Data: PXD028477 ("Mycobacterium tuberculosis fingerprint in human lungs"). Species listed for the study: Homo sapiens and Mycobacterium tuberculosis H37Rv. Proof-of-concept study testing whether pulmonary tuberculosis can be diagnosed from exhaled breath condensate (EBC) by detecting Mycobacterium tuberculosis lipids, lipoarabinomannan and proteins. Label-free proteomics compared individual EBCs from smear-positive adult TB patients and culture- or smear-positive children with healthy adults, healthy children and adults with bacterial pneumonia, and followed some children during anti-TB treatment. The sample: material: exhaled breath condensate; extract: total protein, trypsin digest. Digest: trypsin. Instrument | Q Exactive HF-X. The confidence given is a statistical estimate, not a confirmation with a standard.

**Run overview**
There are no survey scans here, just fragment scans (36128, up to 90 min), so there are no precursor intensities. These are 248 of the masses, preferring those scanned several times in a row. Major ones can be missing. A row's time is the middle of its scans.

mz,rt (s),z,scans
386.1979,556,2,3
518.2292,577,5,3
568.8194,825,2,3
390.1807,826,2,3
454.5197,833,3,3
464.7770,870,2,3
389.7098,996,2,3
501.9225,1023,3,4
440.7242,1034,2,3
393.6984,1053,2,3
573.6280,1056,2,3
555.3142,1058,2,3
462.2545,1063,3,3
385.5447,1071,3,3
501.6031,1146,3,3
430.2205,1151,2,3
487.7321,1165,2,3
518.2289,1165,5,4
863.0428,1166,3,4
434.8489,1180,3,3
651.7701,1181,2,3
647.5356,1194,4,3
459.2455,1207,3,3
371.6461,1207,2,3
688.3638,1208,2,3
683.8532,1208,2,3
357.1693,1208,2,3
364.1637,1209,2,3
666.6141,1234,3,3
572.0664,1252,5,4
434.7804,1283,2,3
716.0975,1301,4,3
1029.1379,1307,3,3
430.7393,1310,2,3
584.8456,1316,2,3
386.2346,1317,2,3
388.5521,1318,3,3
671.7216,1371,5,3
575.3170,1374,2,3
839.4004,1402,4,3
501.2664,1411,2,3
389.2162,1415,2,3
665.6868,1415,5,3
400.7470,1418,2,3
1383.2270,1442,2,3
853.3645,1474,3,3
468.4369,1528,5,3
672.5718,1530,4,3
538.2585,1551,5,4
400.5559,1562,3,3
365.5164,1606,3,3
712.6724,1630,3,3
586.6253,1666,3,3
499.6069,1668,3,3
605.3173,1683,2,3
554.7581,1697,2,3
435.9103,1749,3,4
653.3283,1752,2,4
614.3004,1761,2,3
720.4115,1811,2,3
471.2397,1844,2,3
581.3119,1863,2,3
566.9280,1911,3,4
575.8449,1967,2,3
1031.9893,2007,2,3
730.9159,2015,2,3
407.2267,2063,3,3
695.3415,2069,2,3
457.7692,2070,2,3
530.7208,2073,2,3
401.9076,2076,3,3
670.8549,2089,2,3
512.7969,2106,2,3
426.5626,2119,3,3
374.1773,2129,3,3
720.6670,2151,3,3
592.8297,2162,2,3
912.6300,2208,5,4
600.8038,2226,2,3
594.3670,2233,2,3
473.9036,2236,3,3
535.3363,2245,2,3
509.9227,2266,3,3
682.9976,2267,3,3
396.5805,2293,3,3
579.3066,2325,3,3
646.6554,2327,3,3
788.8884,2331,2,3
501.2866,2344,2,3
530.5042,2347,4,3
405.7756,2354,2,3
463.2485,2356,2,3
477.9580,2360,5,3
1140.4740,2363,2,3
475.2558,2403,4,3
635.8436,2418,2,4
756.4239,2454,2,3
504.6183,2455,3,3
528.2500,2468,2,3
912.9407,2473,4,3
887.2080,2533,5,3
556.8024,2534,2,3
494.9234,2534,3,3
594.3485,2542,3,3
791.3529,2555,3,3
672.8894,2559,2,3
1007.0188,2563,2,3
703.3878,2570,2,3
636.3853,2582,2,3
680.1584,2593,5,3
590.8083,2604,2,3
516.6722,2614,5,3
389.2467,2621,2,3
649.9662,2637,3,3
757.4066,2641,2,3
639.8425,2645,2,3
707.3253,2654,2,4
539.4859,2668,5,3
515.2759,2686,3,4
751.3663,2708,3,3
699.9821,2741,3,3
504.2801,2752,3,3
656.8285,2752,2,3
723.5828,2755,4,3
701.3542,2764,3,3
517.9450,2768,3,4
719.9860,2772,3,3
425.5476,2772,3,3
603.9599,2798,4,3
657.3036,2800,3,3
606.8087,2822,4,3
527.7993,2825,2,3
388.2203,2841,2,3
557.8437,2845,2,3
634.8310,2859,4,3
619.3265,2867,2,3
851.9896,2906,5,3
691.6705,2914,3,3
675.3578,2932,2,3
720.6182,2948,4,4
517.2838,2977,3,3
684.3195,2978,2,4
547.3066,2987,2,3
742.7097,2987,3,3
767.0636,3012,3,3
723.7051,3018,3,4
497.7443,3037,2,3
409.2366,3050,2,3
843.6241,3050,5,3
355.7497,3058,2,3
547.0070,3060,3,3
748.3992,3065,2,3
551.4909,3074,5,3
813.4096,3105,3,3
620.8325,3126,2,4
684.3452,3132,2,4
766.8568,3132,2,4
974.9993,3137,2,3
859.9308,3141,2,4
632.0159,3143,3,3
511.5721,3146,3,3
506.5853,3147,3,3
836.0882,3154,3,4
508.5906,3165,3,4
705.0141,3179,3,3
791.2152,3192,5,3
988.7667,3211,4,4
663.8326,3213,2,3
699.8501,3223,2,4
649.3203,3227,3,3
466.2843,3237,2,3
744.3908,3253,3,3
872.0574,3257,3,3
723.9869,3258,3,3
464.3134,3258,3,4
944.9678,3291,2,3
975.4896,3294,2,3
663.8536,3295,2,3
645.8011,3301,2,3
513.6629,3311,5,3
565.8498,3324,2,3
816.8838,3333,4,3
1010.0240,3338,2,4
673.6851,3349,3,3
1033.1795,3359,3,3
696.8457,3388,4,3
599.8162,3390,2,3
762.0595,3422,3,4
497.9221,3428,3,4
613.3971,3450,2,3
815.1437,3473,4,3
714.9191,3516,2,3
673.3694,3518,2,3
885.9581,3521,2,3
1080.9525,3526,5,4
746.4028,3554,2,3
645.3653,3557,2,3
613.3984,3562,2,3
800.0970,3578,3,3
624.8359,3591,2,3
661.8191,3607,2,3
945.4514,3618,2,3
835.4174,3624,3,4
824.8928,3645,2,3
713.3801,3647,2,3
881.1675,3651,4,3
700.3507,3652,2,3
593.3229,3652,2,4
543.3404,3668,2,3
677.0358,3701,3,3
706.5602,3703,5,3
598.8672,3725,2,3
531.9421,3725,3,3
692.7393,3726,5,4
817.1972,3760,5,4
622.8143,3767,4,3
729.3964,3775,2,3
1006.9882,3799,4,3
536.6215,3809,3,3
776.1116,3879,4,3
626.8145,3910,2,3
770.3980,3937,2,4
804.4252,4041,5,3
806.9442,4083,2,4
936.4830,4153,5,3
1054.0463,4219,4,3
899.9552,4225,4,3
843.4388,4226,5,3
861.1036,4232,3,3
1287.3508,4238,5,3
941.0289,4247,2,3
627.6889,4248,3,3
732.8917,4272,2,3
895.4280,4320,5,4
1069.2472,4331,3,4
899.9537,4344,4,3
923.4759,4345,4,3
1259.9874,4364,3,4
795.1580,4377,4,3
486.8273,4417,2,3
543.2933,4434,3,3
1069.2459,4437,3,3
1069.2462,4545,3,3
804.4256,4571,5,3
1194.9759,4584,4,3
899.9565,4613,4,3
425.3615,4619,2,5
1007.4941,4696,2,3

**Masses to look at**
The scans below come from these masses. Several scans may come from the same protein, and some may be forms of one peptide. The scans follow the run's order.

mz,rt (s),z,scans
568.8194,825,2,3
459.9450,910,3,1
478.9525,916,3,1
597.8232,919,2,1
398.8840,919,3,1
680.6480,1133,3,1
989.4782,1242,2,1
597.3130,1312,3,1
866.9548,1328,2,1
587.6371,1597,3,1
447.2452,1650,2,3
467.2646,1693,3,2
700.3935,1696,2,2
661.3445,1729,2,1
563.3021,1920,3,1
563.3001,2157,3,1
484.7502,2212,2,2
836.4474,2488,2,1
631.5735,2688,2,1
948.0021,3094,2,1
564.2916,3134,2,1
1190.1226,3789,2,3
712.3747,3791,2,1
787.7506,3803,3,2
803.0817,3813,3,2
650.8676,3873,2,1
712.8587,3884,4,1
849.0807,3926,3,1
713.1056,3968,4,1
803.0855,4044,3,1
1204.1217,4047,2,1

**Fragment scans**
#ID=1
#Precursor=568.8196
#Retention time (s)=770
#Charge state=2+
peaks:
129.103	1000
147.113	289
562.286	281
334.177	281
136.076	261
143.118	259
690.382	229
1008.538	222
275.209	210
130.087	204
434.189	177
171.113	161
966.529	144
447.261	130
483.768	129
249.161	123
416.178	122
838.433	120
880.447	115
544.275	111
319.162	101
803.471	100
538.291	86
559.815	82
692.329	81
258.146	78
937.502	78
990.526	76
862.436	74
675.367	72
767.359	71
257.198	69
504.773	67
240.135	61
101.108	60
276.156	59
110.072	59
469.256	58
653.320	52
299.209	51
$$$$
Assignments: 147.113 y1; 276.156 y2; 538.291 y4; 653.320 y5; 767.359 y6; 880.447 y7; 1008.538 y8; 504.773 y8^2+; 257.198 b2; 990.526 b8; 129.103 y1-18; 130.087 y1-17; 258.146 y2-18; 862.436 y7-18; 101.108 a1; 559.815 p-18^2+; 136.076 immonium Y
Call: KKINDYVEK [0.99]

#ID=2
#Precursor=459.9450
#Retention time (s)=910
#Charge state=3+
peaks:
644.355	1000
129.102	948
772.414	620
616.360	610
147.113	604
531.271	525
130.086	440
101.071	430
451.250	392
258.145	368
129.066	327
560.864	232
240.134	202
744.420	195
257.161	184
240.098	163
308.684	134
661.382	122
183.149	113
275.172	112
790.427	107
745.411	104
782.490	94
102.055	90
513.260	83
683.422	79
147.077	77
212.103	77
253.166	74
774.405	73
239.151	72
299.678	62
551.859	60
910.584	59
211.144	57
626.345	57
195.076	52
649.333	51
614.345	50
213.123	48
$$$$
Assignments: 147.113 y1; 683.422 y6; 782.490 y7; 910.584 y8; 560.864 y10^2+; 616.360 b11^2+; 129.102 y1-18; 130.086 y1-17; 551.859 y10-18^2+; 240.098 b2-18; 102.055 a1; 101.071 immonium Q
Call: EQPLKVSKALHK [0.90]

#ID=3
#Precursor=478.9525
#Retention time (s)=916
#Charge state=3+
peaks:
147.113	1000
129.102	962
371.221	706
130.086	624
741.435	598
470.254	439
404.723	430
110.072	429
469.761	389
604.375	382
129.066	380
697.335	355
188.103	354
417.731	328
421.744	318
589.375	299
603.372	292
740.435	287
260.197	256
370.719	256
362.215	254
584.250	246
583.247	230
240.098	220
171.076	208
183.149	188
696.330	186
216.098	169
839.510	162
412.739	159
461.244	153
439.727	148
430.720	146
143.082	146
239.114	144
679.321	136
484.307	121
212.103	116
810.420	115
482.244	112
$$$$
Assignments: 147.113 y1; 740.435 y6; 839.510 y7; 484.307 y8^2+; 589.375 y10^2+; 129.102 y1-18; 130.086 y1-17; 362.215 y6-17^2+; 240.098 b2-18; 110.072 immonium H
Call: EQPLKVSK(+57.02)ALHK [0.20] / EQPLKVSKALH(+57.02)K [0.15]
The fragments leave the site open.

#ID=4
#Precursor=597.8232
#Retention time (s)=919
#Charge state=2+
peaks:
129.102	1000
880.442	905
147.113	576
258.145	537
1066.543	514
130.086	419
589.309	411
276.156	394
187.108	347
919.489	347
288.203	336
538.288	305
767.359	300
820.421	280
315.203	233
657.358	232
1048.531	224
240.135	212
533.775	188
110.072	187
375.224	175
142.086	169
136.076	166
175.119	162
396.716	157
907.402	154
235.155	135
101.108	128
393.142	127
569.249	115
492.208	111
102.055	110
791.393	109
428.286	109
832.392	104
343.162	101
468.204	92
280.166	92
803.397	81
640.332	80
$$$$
Against scan 1, the neutral mass is about 58.01 Da heavier. The peaks in common include that scan's y1, y2, y4, y6 and y7. Moved by the same mass, divided by the ion's charge: scan 1's b2 to 315.203, b8 to 1048.531, y8 to 1066.543, y8^2+ to 533.775.
Assignments: 147.113 y1; 276.156 y2; 375.224 y3; 538.288 y4; 767.359 y6; 880.442 y7; 1066.543 y8; 533.775 y8^2+; 315.203 b2; 428.286 b3; 657.358 b5; 820.421 b6; 919.489 b7; 1048.531 b8; 129.102 y1-18; 130.086 y1-17; 258.145 y2-18; 640.332 b5-17; 803.397 b6-17; 101.108 a1; 589.309 p-17^2+; 343.162 internal IND; 393.142 internal NDY; 492.208 internal NDYV; 102.055 immonium E; 136.076 immonium Y
Call: KK(+58.01)INDYVEK [0.75]

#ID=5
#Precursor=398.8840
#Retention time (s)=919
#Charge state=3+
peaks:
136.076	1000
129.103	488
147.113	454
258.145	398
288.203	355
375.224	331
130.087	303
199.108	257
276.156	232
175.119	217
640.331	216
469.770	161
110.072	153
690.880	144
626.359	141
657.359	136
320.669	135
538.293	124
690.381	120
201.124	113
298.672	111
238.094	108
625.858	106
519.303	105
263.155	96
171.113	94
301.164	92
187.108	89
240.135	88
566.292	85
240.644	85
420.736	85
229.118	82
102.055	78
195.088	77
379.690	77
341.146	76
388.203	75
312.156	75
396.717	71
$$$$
Relative to scan 1, the neutral mass is about 58.01 Da heavier. Shared peaks include that scan's y1, y2 and y4.
Assignments: 147.113 y1; 276.156 y2; 375.224 y3; 538.293 y4; 657.359 b5; 129.103 y1-18; 130.087 y1-17; 258.145 y2-18; 263.155 b4-17^2+; 640.331 b5-17; 320.669 b5-17^2+; 201.124 internal VE-28; 229.118 internal VE; 102.055 immonium E; 136.076 immonium Y
Call: K(+58.01)KINDYVEK [0.65] / KK(+58.01)INDYVEK [0.10]
The fragments leave the site open.

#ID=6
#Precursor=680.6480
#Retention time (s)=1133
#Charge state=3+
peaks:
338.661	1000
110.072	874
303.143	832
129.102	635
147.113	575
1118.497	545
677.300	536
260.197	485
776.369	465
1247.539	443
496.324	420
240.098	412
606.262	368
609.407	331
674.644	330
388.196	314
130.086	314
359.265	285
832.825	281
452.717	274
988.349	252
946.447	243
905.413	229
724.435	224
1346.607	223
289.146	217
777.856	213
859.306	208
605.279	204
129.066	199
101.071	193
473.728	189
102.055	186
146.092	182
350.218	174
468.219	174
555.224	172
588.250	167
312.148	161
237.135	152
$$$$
Assignments: 147.113 y1; 260.197 y2; 359.265 y3; 496.324 y4; 609.407 y5; 724.435 y6; 946.447 y7; 473.728 y7^2+; 1118.497 y9; 1247.539 y10; 1346.607 y11; 777.856 y13^2+; 312.148 b5^2+; 129.102 y1-18; 130.086 y1-17; 240.098 b2-17; 468.219 b4-18; 605.279 b5-18; 606.262 b5-17; 303.143 b5-18^2+; 677.300 b6-17; 338.661 b6-18^2+; 776.369 b7-17; 388.196 b7-18^2+; 905.413 b8-17; 452.717 b8-18^2+; 832.825 b14-17^2+; 101.071 a1; 674.644 p-18^3+; 237.135 internal HV; 350.218 internal IHV; 102.055 immonium E; 110.072 immonium H
Call: QQTQHAVEGDC(+119.00)DIHVLK [0.90]

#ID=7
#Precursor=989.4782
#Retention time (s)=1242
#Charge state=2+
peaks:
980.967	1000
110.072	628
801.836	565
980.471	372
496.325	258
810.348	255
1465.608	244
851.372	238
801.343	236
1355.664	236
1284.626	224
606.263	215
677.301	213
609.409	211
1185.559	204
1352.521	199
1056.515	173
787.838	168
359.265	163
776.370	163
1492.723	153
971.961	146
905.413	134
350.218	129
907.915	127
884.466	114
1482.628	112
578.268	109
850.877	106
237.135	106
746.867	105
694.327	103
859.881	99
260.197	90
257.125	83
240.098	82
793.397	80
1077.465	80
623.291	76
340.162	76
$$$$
Against scan 6, the neutral mass is about 61.98 Da lighter. The peaks in common include scan 6's y2, y3, y4 and y5. Shifted by that mass, divided by the ion's charge: scan 6's y7 to 884.466, y9 to 1056.515, y10 to 1185.559, y11 to 1284.626, y13^2+ to 746.867.
Assignments: 260.197 y2; 359.265 y3; 496.325 y4; 609.409 y5; 884.466 y7; 1056.515 y9; 1185.559 y10; 1284.626 y11; 1355.664 y12; 1492.723 y13; 746.867 y13^2+; 257.125 b2; 623.291 b5; 694.327 b6; 793.397 b7; 1482.628 b13; 810.348 b14^2+; 859.881 b15^2+; 240.098 b2-17; 340.162 b3-18; 606.263 b5-17; 677.301 b6-17; 776.370 b7-17; 905.413 b8-17; 1077.465 b10-17; 1352.521 b12-17; 1465.608 b13-17; 801.343 b14-18^2+; 801.836 b14-17^2+; 850.877 b15-18^2+; 851.372 b15-17^2+; 907.915 b16-17^2+; 980.471 p-18^2+; 980.967 p-17^2+; 237.135 internal HV; 350.218 internal IHV; 110.072 immonium H
Call: QQTQHAVEGDC(+57.02)DIHVLK [0.99]

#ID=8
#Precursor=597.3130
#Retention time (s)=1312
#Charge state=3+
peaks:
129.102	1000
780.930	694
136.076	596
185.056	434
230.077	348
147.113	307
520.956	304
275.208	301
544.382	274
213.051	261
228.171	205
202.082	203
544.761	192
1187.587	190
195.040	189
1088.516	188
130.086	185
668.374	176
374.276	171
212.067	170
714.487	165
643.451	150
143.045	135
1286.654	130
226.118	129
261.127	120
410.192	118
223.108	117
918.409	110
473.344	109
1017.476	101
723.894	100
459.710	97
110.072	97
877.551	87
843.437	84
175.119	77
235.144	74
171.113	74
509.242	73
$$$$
Assignments: 147.113 y1; 275.208 y2; 374.276 y3; 473.344 y4; 544.382 y5; 643.451 y6; 714.487 y7; 877.551 y8; 668.374 y11^2+; 780.930 y13^2+; 520.956 y13^3+; 230.077 b2; 129.102 y1-18; 130.086 y1-17; 723.894 y12-17^2+; 212.067 b2-18; 213.051 b2-17; 202.082 a2; 171.113 internal AV; 226.118 internal PQ; 228.171 internal VK; 110.072 immonium H; 136.076 immonium Y
Call: DNPQTH(+57.02)YYAVAVVKK [0.70]

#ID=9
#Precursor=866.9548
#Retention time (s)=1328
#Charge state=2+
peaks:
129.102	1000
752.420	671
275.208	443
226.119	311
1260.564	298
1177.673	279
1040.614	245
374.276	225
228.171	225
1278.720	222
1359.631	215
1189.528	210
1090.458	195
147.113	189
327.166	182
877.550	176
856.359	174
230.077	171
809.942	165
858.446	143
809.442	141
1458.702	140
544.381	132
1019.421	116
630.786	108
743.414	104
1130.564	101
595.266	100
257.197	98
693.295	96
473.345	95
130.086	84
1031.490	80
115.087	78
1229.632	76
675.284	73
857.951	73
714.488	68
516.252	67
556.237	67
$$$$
Assignments: 147.113 y1; 275.208 y2; 374.276 y3; 473.345 y4; 544.381 y5; 714.488 y7; 877.550 y8; 1040.614 y9; 1177.673 y10; 1278.720 y11; 752.420 y13^2+; 809.442 y14^2+; 230.077 b2; 556.237 b5; 693.295 b6; 856.359 b7; 1019.421 b8; 1090.458 b9; 1189.528 b10; 595.266 b10^2+; 1260.564 b11; 630.786 b11^2+; 1359.631 b12; 1458.702 b13; 129.102 y1-18; 130.086 y1-17; 257.197 y2-18; 743.414 y13-18^2+; 675.284 b6-18; 857.951 p-18^2+; 858.446 p-17^2+; 226.119 internal PQ; 228.171 internal VK; 327.166 internal PQT; 809.942 y14^2+ M+1
Call: DNPQTHYYAVAVVKK [0.99]

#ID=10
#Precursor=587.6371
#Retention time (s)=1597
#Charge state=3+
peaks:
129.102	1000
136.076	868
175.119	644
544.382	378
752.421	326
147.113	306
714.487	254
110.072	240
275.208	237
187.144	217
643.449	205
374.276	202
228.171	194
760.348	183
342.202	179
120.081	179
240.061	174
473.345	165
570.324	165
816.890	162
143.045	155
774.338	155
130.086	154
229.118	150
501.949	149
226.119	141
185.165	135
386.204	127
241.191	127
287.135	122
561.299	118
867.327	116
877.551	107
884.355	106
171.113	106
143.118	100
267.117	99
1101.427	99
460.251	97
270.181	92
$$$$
Compared with scan 9, the neutral mass is about 27.99 Da heavier. Recurring here: scan 9's y1, y2, y3, y4, y5, y7, y8 and y13^2+. Moved by the same mass: that scan's b7 to 884.355.
Assignments: 147.113 y1; 275.208 y2; 374.276 y3; 473.345 y4; 544.382 y5; 643.449 y6; 714.487 y7; 877.551 y8; 752.421 y13^2+; 501.949 y13^3+; 884.355 b7; 129.102 y1-18; 130.086 y1-17; 240.061 b2-18; 867.327 b7-17; 1101.427 b9-17; 143.118 internal AV-28; 171.113 internal AV; 226.119 internal PQ; 228.171 internal VK; 270.181 internal VAV; 110.072 immonium H; 136.076 immonium Y
Call: (+27.99)-DNPQTHYYAVAVVKK [0.85]

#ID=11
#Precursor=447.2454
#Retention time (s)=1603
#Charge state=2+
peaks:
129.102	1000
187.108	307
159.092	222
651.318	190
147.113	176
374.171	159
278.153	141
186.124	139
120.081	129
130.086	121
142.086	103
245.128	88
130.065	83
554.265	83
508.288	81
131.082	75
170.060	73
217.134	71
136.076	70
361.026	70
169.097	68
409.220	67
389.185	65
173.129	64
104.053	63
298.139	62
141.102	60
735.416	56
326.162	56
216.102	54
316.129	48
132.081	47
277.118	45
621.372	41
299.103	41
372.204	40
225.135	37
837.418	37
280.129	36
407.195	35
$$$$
Assignments: 409.220 y3; 508.288 y4; 621.372 y5; 735.416 y6; 131.082 a2; 245.128 a3; 120.081 immonium F
Call: SANLVFSR [0.85]

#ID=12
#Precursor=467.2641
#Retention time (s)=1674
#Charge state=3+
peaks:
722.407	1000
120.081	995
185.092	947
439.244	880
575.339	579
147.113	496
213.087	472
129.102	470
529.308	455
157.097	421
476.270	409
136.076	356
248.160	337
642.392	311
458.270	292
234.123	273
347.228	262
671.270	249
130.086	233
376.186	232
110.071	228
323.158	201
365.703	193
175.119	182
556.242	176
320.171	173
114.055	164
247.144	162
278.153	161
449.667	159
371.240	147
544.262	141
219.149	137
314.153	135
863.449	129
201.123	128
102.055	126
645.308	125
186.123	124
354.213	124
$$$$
Assignments: 175.119 y1; 371.240 y3; 186.123 y3^2+; 458.270 y4; 529.308 y5; 642.392 y6; 544.262 b4; 645.308 b5; 323.158 b5^2+; 354.213 y3-17; 314.153 b5-18^2+; 110.071 immonium H
Call: (+27.99)-IQHHTLLASPVR [0.75]

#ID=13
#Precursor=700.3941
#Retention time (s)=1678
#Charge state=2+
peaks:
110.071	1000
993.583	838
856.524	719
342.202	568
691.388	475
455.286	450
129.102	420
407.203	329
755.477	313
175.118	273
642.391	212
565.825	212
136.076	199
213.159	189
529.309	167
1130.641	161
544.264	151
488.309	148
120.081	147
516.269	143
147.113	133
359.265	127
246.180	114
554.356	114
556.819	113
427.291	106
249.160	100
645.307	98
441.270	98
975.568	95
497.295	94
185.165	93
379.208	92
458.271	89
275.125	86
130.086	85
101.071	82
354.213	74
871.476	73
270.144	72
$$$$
Assignments: 175.118 y1; 458.271 y4; 529.309 y5; 642.391 y6; 755.477 y7; 856.524 y8; 993.583 y9; 497.295 y9^2+; 1130.641 y10; 565.825 y10^2+; 270.144 b2; 407.203 b3; 544.264 b4; 645.307 b5; 871.476 b7; 354.213 y3-17; 975.568 y9-18; 556.819 y10-18^2+; 379.208 a3; 516.269 a4; 691.388 p-18^2+; 275.125 internal HH; 101.071 immonium Q; 110.071 immonium H
Call: (+27.99)-IQHHTLLASPVR [0.85]

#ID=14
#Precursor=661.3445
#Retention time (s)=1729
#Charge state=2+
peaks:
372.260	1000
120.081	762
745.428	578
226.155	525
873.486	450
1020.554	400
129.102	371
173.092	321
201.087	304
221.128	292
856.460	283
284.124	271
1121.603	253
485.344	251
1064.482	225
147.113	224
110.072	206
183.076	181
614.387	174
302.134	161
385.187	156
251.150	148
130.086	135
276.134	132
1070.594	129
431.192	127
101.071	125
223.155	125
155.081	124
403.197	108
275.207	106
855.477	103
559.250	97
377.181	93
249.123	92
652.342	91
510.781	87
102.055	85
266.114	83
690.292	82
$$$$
Assignments: 147.113 y1; 275.207 y2; 372.260 y3; 485.344 y4; 614.387 y5; 745.428 y6; 873.486 y7; 1020.554 y8; 510.781 y8^2+; 1121.603 y9; 201.087 b2; 302.134 b3; 129.102 y1-18; 130.086 y1-17; 855.477 y7-18; 856.460 y7-17; 183.076 b2-18; 284.124 b3-18; 431.192 b4-18; 559.250 b5-18; 690.292 b6-18; 102.055 a1; 173.092 a2; 652.342 p-18^2+; 221.128 internal TF-28; 226.155 internal PK; 249.123 internal TF; 276.134 internal FQ; 377.181 internal TFQ; 101.071 immonium Q; 120.081 immonium F
Call: EATFQMELPKK [0.99]

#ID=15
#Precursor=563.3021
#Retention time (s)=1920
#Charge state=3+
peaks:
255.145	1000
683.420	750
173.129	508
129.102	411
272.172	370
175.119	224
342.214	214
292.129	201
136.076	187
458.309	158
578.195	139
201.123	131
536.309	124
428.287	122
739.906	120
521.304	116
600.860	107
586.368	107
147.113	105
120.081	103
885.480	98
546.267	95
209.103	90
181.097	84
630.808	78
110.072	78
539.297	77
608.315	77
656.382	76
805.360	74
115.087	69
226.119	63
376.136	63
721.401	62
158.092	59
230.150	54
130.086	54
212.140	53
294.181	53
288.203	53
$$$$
Assignments: 175.119 y1; 288.203 y2; 458.309 y4; 586.368 y5; 683.420 y6; 342.214 y6^2+; 885.480 y8; 630.808 y11^2+; 201.123 b2; 428.287 b4; 656.382 b6; 158.092 y1-17; 173.129 a2; 376.136 internal PMM(+15.99); 578.195 internal PMM(+15.99)SD
Call: TVKVPMM(+15.99)SDPQAVLR [0.90] / TVKVPM(+15.99)MSDPQAVLR [0.10]
The fragments leave the site open.

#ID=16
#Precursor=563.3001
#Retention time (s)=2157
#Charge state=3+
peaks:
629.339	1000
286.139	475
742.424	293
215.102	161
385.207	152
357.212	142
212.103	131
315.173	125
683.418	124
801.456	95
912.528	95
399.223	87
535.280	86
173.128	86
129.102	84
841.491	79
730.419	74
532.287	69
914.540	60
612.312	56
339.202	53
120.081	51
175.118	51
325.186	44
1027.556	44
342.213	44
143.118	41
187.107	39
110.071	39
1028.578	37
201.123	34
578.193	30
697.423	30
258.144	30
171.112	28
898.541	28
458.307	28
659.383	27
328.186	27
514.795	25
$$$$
The same precursor as scan 15, but 4 min later. The peaks in common include scan 15's b2, y1, y4, y6 and y6^2+.
Assignments: 175.118 y1; 458.307 y4; 683.418 y6; 342.213 y6^2+; 201.123 b2; 173.128 a2
Call: TVKVPMM(+15.99)SDPQAVLR [0.50] / TVKVPM(+15.99)MSDPQAVLR [0.35]
The fragments leave the site open.
Another precursor seems to contribute: VDAVIPPYPR (2+, m/z 563.82): 215.102 b2; 286.139 b3; 385.207 b4; 532.287 y4; 629.339 y5; 742.424 y6; 841.491 y7; 912.528 y8; 1027.556 y9

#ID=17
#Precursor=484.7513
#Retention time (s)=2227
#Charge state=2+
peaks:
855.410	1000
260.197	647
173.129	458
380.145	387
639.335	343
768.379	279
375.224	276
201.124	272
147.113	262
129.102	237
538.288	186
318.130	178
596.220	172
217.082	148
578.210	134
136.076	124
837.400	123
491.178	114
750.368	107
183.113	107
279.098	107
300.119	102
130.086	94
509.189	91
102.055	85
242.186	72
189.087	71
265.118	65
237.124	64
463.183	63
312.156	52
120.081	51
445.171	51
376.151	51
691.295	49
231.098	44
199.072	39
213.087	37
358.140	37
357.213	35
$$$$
Assignments: 147.113 y1; 260.197 y2; 375.224 y3; 538.288 y4; 639.335 y5; 768.379 y6; 855.410 y7; 201.124 b2; 129.102 y1-18; 130.086 y1-17; 242.186 y2-18; 357.213 y3-18; 750.368 y6-18; 837.400 y7-18; 183.113 b2-18; 312.156 b3-18; 691.295 b6-18; 173.129 a2; 189.087 internal SE-28; 199.072 internal SE-18; 213.087 internal ET-18; 217.082 internal SE; 231.098 internal ET; 237.124 internal TY-28; 265.118 internal TY; 279.098 internal YD; 300.119 internal SET-18; 318.130 internal SET; 380.145 internal TYD; 509.189 internal ETYD; 102.055 immonium E; 136.076 immonium Y
Call: ISETYDLK [0.99]

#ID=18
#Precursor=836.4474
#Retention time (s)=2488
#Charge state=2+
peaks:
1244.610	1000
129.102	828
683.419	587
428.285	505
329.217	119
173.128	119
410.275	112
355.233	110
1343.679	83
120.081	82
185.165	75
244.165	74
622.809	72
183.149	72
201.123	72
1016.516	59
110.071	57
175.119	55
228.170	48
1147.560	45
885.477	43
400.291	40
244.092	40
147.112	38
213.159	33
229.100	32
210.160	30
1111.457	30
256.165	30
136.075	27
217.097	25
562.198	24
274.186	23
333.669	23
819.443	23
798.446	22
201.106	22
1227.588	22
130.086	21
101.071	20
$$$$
Against scan 15, this peptide measures about 16.00 Da lighter. The peaks in common include that scan's b2, b4, y1, y6 and y8. Moved by the same mass, divided by the ion's charge: that scan's y11^2+ to 622.809.
Assignments: 175.119 y1; 683.419 y6; 798.446 y7; 885.477 y8; 1016.516 y9; 1147.560 y10; 1244.610 y11; 622.809 y11^2+; 1343.679 y12; 201.123 b2; 329.217 b3; 428.285 b4; 1227.588 y11-17; 410.275 b4-18; 173.128 a2; 400.291 a4; 185.165 internal VL-28; 201.106 internal PM-28; 213.159 internal VL; 228.170 internal VK; 229.100 internal PM; 562.198 internal PMMSD; 101.071 immonium Q
Call: TVKVPMMSDPQAVLR [0.99]

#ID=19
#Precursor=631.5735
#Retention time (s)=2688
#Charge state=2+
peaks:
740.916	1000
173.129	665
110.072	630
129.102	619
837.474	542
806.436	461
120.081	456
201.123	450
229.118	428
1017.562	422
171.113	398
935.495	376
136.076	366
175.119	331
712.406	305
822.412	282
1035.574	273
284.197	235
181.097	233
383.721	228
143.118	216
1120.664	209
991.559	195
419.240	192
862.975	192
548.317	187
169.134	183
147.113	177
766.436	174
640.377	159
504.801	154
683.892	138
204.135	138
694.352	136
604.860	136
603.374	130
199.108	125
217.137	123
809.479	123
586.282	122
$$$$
Assignments: no ion series assigned
Call: no peptide assigned

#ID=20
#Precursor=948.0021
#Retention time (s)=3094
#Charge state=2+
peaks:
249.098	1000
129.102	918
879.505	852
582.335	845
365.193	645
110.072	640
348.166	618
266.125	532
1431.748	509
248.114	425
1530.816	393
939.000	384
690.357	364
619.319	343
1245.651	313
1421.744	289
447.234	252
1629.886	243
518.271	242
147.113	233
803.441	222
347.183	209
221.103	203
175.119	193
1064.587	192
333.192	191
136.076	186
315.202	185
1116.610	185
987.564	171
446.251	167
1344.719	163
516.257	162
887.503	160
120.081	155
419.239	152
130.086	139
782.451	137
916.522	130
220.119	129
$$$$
Assignments: 147.113 y1; 333.192 y2; 518.271 y4; 619.319 y5; 690.357 y6; 803.441 y7; 916.522 y8; 987.564 y9; 1116.610 y10; 1245.651 y11; 1344.719 y12; 1431.748 y13; 1530.816 y14; 1629.886 y15; 266.125 b2; 365.193 b3; 129.102 y1-18; 130.086 y1-17; 248.114 b2-18; 249.098 b2-17; 347.183 b3-18; 348.166 b3-17; 446.251 b4-18; 447.234 b4-17; 939.000 p-18^2+; 110.072 immonium H
Call: QHVVSVEEALLATGQWK [0.99]

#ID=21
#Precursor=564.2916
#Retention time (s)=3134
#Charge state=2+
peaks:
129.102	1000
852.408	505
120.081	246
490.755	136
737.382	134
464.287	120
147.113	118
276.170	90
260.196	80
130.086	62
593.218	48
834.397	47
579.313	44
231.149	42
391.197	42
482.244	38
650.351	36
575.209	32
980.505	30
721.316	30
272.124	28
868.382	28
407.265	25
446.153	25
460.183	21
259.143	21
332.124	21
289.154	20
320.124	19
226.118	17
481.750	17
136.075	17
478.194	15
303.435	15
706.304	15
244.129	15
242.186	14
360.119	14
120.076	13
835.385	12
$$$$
Assignments: 147.113 y1; 260.196 y2; 407.265 y3; 464.287 y4; 579.313 y5; 650.351 y6; 737.382 y7; 852.408 y8; 980.505 y9; 490.755 y9^2+; 276.170 b2; 391.197 b3; 721.316 b7; 868.382 b8; 129.102 y1-18; 130.086 y1-17; 242.186 y2-18; 834.397 y8-18; 835.385 y8-17; 481.750 y9-18^2+; 482.244 y9-17^2+; 259.143 b2-17; 244.129 internal KD; 320.124 internal DGF; 120.081 immonium F
Call: FKDSADGFLK [0.99]

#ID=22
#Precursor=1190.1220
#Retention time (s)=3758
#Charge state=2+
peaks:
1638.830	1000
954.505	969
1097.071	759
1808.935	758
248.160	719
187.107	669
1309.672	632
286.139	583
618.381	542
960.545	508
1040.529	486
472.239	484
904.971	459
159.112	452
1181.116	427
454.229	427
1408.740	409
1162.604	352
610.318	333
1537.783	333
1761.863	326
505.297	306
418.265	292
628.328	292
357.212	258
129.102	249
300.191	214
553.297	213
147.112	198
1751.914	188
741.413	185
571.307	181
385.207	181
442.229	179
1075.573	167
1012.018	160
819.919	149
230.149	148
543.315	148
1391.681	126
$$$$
Assignments: 147.112 y1; 248.160 y2; 418.265 y4; 505.297 y5; 618.381 y6; 960.545 y9; 1075.573 y10; 1162.604 y11; 1309.672 y12; 1408.740 y13; 1537.783 y14; 1638.830 y15; 819.919 y15^2+; 1751.914 y16; 1808.935 y17; 904.971 y17^2+; 954.505 y18^2+; 1012.018 y19^2+; 1040.529 y20^2+; 1097.071 y21^2+; 187.107 b2; 300.191 b3; 357.212 b4; 472.239 b5; 571.307 b6; 628.328 b7; 741.413 b8; 1761.863 b17; 129.102 y1-18; 230.149 y2-18; 454.229 b5-18; 553.297 b6-18; 610.318 b7-18; 159.112 a2; 543.315 a6; 1181.116 p-18^2+; 286.139 internal LGD; 385.207 internal VLGD
Call: SVLGDVGITEVFSDRADLSGITK [0.99]

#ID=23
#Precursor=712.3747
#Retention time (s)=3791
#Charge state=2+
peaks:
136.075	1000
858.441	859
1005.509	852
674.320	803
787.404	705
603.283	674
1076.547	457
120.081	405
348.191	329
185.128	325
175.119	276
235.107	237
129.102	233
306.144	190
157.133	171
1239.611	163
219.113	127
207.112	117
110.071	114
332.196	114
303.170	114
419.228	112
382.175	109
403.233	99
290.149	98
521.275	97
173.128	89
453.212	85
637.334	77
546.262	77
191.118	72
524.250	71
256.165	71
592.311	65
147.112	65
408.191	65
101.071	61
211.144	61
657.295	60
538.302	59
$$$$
Assignments: 175.119 y1; 546.262 y4; 603.283 y5; 674.320 y6; 787.404 y7; 858.441 y8; 1005.509 y9; 1076.547 y10; 1239.611 y11; 185.128 b2; 348.191 b3; 419.228 b4; 637.334 b6; 657.295 y6-17; 157.133 a2; 191.118 internal AF-28; 207.112 internal AY-28; 219.113 internal AF; 235.107 internal AY; 256.165 internal ALA; 290.149 internal AFA; 306.144 internal AYA; 332.196 internal FAL; 382.175 internal YAF; 403.233 internal AFAL; 453.212 internal AYAF; 101.071 immonium Q; 120.081 immonium F; 136.075 immonium Y
Call: LAYAFALAGNQER [0.99]

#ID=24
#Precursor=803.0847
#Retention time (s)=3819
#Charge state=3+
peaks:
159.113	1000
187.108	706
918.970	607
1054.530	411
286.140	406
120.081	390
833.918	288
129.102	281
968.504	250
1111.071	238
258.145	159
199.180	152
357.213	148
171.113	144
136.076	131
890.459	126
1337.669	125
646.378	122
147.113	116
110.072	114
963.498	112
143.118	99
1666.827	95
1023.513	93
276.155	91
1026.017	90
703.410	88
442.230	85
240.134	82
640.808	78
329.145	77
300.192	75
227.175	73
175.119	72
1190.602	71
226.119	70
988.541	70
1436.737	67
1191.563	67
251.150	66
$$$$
Against scan 22, the neutral mass is about 28.00 Da heavier. The peaks in common include scan 22's b2, b3, b4 and y1. Moved by the same mass: that scan's y2 to 276.155, y6 to 646.378, y9 to 988.541, y11 to 1190.602, y12 to 1337.669.
Assignments: 147.113 y1; 276.155 y2; 646.378 y6; 988.541 y9; 1190.602 y11; 1337.669 y12; 1436.737 y13; 1666.827 y15; 833.918 y15^2+; 890.459 y16^2+; 918.970 y17^2+; 968.504 y18^2+; 1026.017 y19^2+; 1054.530 y20^2+; 1111.071 y21^2+; 187.108 b2; 300.192 b3; 357.213 b4; 129.102 y1-18; 258.145 y2-18; 159.113 a2; 143.118 internal LG-28; 171.113 internal LG; 286.140 internal LGD; 329.145 internal GDVG; 120.081 immonium F
Call: SVLGDVGITEVFSDRADLSGIT(+27.99)K [0.85]

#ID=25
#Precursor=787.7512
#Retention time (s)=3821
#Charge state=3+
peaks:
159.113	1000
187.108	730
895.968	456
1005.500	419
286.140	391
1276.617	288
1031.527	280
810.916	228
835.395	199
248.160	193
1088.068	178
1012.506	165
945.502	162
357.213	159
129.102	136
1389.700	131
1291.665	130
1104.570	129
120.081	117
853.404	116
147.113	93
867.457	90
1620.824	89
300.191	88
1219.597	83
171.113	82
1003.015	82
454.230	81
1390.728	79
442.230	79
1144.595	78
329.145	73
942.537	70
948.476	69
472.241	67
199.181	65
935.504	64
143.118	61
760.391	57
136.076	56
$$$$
Assignments: 147.113 y1; 248.160 y2; 942.537 y9; 1144.595 y11; 1291.665 y12; 1390.728 y13; 760.391 y14^2+; 1620.824 y15; 810.916 y15^2+; 867.457 y16^2+; 895.968 y17^2+; 945.502 y18^2+; 1003.015 y19^2+; 1031.527 y20^2+; 1088.068 y21^2+; 187.108 b2; 300.191 b3; 357.213 b4; 472.241 b5; 129.102 y1-18; 454.230 b5-18; 159.113 a2; 143.118 internal LG-28; 171.113 internal LG; 286.140 internal LGD; 329.145 internal GDVG; 120.081 immonium F
Call: SVLGDVGITEVFSDRAD(-18.01)LSGITK [0.45] / SVLGDVGITEVFSDRADLS(-18.01)GITK [0.30] / SVLGDVGITEVFSD(-18.01)RADLSGITK [0.05]
The fragments leave the site open.

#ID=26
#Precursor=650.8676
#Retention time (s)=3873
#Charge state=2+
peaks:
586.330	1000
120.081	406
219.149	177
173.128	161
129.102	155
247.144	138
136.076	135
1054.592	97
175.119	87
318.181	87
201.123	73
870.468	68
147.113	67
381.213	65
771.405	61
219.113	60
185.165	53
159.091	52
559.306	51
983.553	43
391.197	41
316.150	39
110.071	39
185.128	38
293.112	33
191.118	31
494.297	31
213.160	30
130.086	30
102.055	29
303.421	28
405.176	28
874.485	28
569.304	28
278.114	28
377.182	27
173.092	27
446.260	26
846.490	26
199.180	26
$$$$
Assignments: 147.113 y1; 381.213 y3; 494.297 y4; 771.405 y6; 870.468 y7; 983.553 y8; 1054.592 y9; 247.144 b2; 318.181 b3; 129.102 y1-18; 130.086 y1-17; 219.149 a2; 377.182 internal VNY; 391.197 internal NYI; 120.081 immonium F; 136.076 immonium Y
Call: VFALVNYISFK [0.99]

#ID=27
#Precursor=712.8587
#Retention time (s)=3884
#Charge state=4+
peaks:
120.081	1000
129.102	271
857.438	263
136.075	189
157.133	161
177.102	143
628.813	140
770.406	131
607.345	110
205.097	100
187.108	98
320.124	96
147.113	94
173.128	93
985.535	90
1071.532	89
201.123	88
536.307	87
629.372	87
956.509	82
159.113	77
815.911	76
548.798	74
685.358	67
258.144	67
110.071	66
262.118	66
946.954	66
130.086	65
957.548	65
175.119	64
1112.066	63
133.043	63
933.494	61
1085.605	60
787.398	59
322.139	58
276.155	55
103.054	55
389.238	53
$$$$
Assignments: 147.113 y1; 276.155 y2; 389.238 y3; 536.307 y4; 607.345 y5; 770.406 y6; 857.438 y7; 956.509 y8; 1071.532 y9; 548.798 b10^2+; 628.813 b11^2+; 685.358 b12^2+; 787.398 b14^2+; 815.911 b15^2+; 946.954 b17^2+; 129.102 y1-18; 130.086 y1-17; 258.144 y2-18; 159.113 internal VS-28; 173.128 internal SL-28; 177.102 internal GF-28; 187.108 internal VS; 201.123 internal SL; 205.097 internal GF; 262.118 internal GFG; 320.124 internal GFD; 322.139 internal SYA; 110.071 immonium H; 120.081 immonium F; 133.043 immonium C(cam); 136.075 immonium Y
Call: KAINGQHSLFC(+57.02)LGFGFDVSYAFLEK [0.99]

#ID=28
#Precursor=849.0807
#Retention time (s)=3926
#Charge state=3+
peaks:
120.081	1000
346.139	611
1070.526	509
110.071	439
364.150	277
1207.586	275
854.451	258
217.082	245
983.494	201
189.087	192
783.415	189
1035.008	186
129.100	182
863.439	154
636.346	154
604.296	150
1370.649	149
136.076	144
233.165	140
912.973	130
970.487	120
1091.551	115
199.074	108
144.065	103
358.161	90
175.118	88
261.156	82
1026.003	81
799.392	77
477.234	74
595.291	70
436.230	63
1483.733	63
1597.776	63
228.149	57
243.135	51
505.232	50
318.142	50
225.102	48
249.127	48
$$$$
Assignments: 175.118 y1; 436.230 y3; 636.346 y5; 783.415 y6; 854.451 y7; 983.494 y8; 1070.526 y9; 1207.586 y10; 604.296 y10^2+; 1370.649 y11; 1483.733 y12; 1597.776 y13; 799.392 y13^2+; 863.439 y14^2+; 912.973 y15^2+; 970.487 y16^2+; 1035.008 y17^2+; 1091.551 y18^2+; 217.082 b2; 364.150 b3; 477.234 b4; 595.291 y10-18^2+; 1026.003 y17-18^2+; 199.074 b2-18; 346.139 b3-18; 189.087 a2; 243.135 internal LE; 358.161 internal LED; 505.232 internal FLED; 110.071 immonium H; 120.081 immonium F; 136.076 immonium Y
Call: DTFLEDVKNLYHSEAFSINFR [0.99]

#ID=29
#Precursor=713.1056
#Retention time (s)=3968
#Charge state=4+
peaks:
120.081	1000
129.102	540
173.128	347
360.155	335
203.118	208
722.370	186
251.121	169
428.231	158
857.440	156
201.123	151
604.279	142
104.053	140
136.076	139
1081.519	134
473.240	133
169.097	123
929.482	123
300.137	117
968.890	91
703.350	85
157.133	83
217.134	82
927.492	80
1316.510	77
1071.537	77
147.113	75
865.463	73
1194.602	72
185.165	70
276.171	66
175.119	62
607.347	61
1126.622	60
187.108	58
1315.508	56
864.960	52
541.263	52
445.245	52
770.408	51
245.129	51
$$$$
Assignments: 147.113 y1; 607.347 y5; 770.408 y6; 857.440 y7; 1071.537 y9; 129.102 y1-18; 120.081 immonium F; 136.076 immonium Y
Call: KAIN(+0.98)GQHSLFC(+57.02)LGFGFDVSYAFLEK [0.25]

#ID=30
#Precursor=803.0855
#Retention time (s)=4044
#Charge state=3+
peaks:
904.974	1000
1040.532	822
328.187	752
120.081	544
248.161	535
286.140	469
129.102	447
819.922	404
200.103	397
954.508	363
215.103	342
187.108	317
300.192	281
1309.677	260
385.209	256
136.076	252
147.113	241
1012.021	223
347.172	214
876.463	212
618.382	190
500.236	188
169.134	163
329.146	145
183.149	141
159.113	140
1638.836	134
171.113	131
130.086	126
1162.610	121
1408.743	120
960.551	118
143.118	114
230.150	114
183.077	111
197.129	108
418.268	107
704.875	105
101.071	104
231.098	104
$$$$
Against scan 22, this peptide measures about 28.01 Da heavier. The peaks in common include scan 22's y12, y13, y15, y15^2+, y17^2+, y18^2+, y19^2+ and y20^2+. Shifted by that mass: that scan's b3 to 328.187, b4 to 385.209, b5 to 500.236.
Assignments: 147.113 y1; 248.161 y2; 418.268 y4; 618.382 y6; 960.551 y9; 1162.610 y11; 1309.677 y12; 1408.743 y13; 704.875 y13^2+; 1638.836 y15; 819.922 y15^2+; 876.463 y16^2+; 904.974 y17^2+; 954.508 y18^2+; 1012.021 y19^2+; 1040.532 y20^2+; 215.103 b2; 328.187 b3; 385.209 b4; 500.236 b5; 129.102 y1-18; 130.086 y1-17; 230.150 y2-18; 187.108 a2; 300.192 a3; 143.118 internal LG-28; 171.113 internal LG; 231.098 internal TE; 286.140 internal LGD; 329.146 internal GDVG; 120.081 immonium F
Call: (+27.99)-SVLGDVGITEVFSDRADLSGITK [0.75] / S(+27.99)VLGDVGITEVFSDRADLSGITK [0.10]
The fragments leave the site open.

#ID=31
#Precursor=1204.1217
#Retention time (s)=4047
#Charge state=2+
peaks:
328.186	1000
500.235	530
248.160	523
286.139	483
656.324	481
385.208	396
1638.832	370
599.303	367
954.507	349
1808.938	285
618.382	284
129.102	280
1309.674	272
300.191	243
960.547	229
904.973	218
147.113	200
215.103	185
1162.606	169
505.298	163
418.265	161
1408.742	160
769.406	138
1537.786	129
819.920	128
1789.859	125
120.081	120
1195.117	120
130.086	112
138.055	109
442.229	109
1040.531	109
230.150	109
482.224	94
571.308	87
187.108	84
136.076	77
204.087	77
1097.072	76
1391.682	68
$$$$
Against scan 22, the neutral mass is about 28.00 Da heavier. Recurring here: that scan's y14, y15, y15^2+, y17, y17^2+, y18^2+, y20^2+ and y21^2+. Moved by the same mass: that scan's b2 to 215.103, b3 to 328.186, b4 to 385.208, b5 to 500.235, b6 to 599.303.
Assignments: 147.113 y1; 248.160 y2; 418.265 y4; 505.298 y5; 618.382 y6; 960.547 y9; 1162.606 y11; 1309.674 y12; 1408.742 y13; 1537.786 y14; 1638.832 y15; 819.920 y15^2+; 1808.938 y17; 904.973 y17^2+; 954.507 y18^2+; 1040.531 y20^2+; 1097.072 y21^2+; 215.103 b2; 328.186 b3; 385.208 b4; 500.235 b5; 599.303 b6; 656.324 b7; 769.406 b8; 1789.859 b17; 129.102 y1-18; 130.086 y1-17; 230.150 y2-18; 482.224 b5-18; 187.108 a2; 300.191 a3; 571.308 a6; 1195.117 p-18^2+; 286.139 internal LGD; 120.081 immonium F
Call: (+27.99)-SVLGDVGITEVFSDRADLSGITK [0.90]

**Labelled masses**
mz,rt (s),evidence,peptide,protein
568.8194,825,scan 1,KKINDYVEK,-
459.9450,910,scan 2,EQPLKVSKALHK,-
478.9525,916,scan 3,EQPLKVSK(+57.02)ALHK (only a guess),-
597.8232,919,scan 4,KK(+58.01)INDYVEK (uncertain),-
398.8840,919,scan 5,K(+58.01)KINDYVEK (uncertain),-
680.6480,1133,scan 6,QQTQHAVEGDC(+119.00)DIHVLK,-
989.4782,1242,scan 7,QQTQHAVEGDC(+57.02)DIHVLK,-
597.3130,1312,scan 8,DNPQTH(+57.02)YYAVAVVKK (uncertain),-
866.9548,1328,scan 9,DNPQTHYYAVAVVKK,-
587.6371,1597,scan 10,(+27.99)-DNPQTHYYAVAVVKK,-
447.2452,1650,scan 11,SANLVFSR,-
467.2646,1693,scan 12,(+27.99)-IQHHTLLASPVR (uncertain),-
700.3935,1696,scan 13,(+27.99)-IQHHTLLASPVR,-
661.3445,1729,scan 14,EATFQMELPKK,-
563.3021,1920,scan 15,TVKVPMM(+15.99)SDPQAVLR (site uncertain),-
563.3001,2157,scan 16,TVKVPMM(+15.99)SDPQAVLR (site uncertain),-
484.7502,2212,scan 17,ISETYDLK,-
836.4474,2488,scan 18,TVKVPMMSDPQAVLR,-
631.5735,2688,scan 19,no label,-
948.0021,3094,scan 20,QHVVSVEEALLATGQWK,THBS1
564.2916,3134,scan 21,FKDSADGFLK,-
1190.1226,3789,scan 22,SVLGDVGITEVFSDRADLSGITK,-
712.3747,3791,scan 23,LAYAFALAGNQER,-
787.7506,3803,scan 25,SVLGDVGITEVFSDRAD(-18.01)LSGITK (only a guess),-
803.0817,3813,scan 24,SVLGDVGITEVFSDRADLSGIT(+27.99)K,-
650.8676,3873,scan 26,VFALVNYISFK,-
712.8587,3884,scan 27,KAINGQHSLFC(+57.02)LGFGFDVSYAFLEK,-
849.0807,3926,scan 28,DTFLEDVKNLYHSEAFSINFR,-
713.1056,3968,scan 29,KAIN(+0.98)GQHSLFC(+57.02)LGFGFDVSYAFLEK (only a guess),-
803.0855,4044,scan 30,(+27.99)-SVLGDVGITEVFSDRADLSGITK (site uncertain),-
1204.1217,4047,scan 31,(+27.99)-SVLGDVGITEVFSDRADLSGITK,-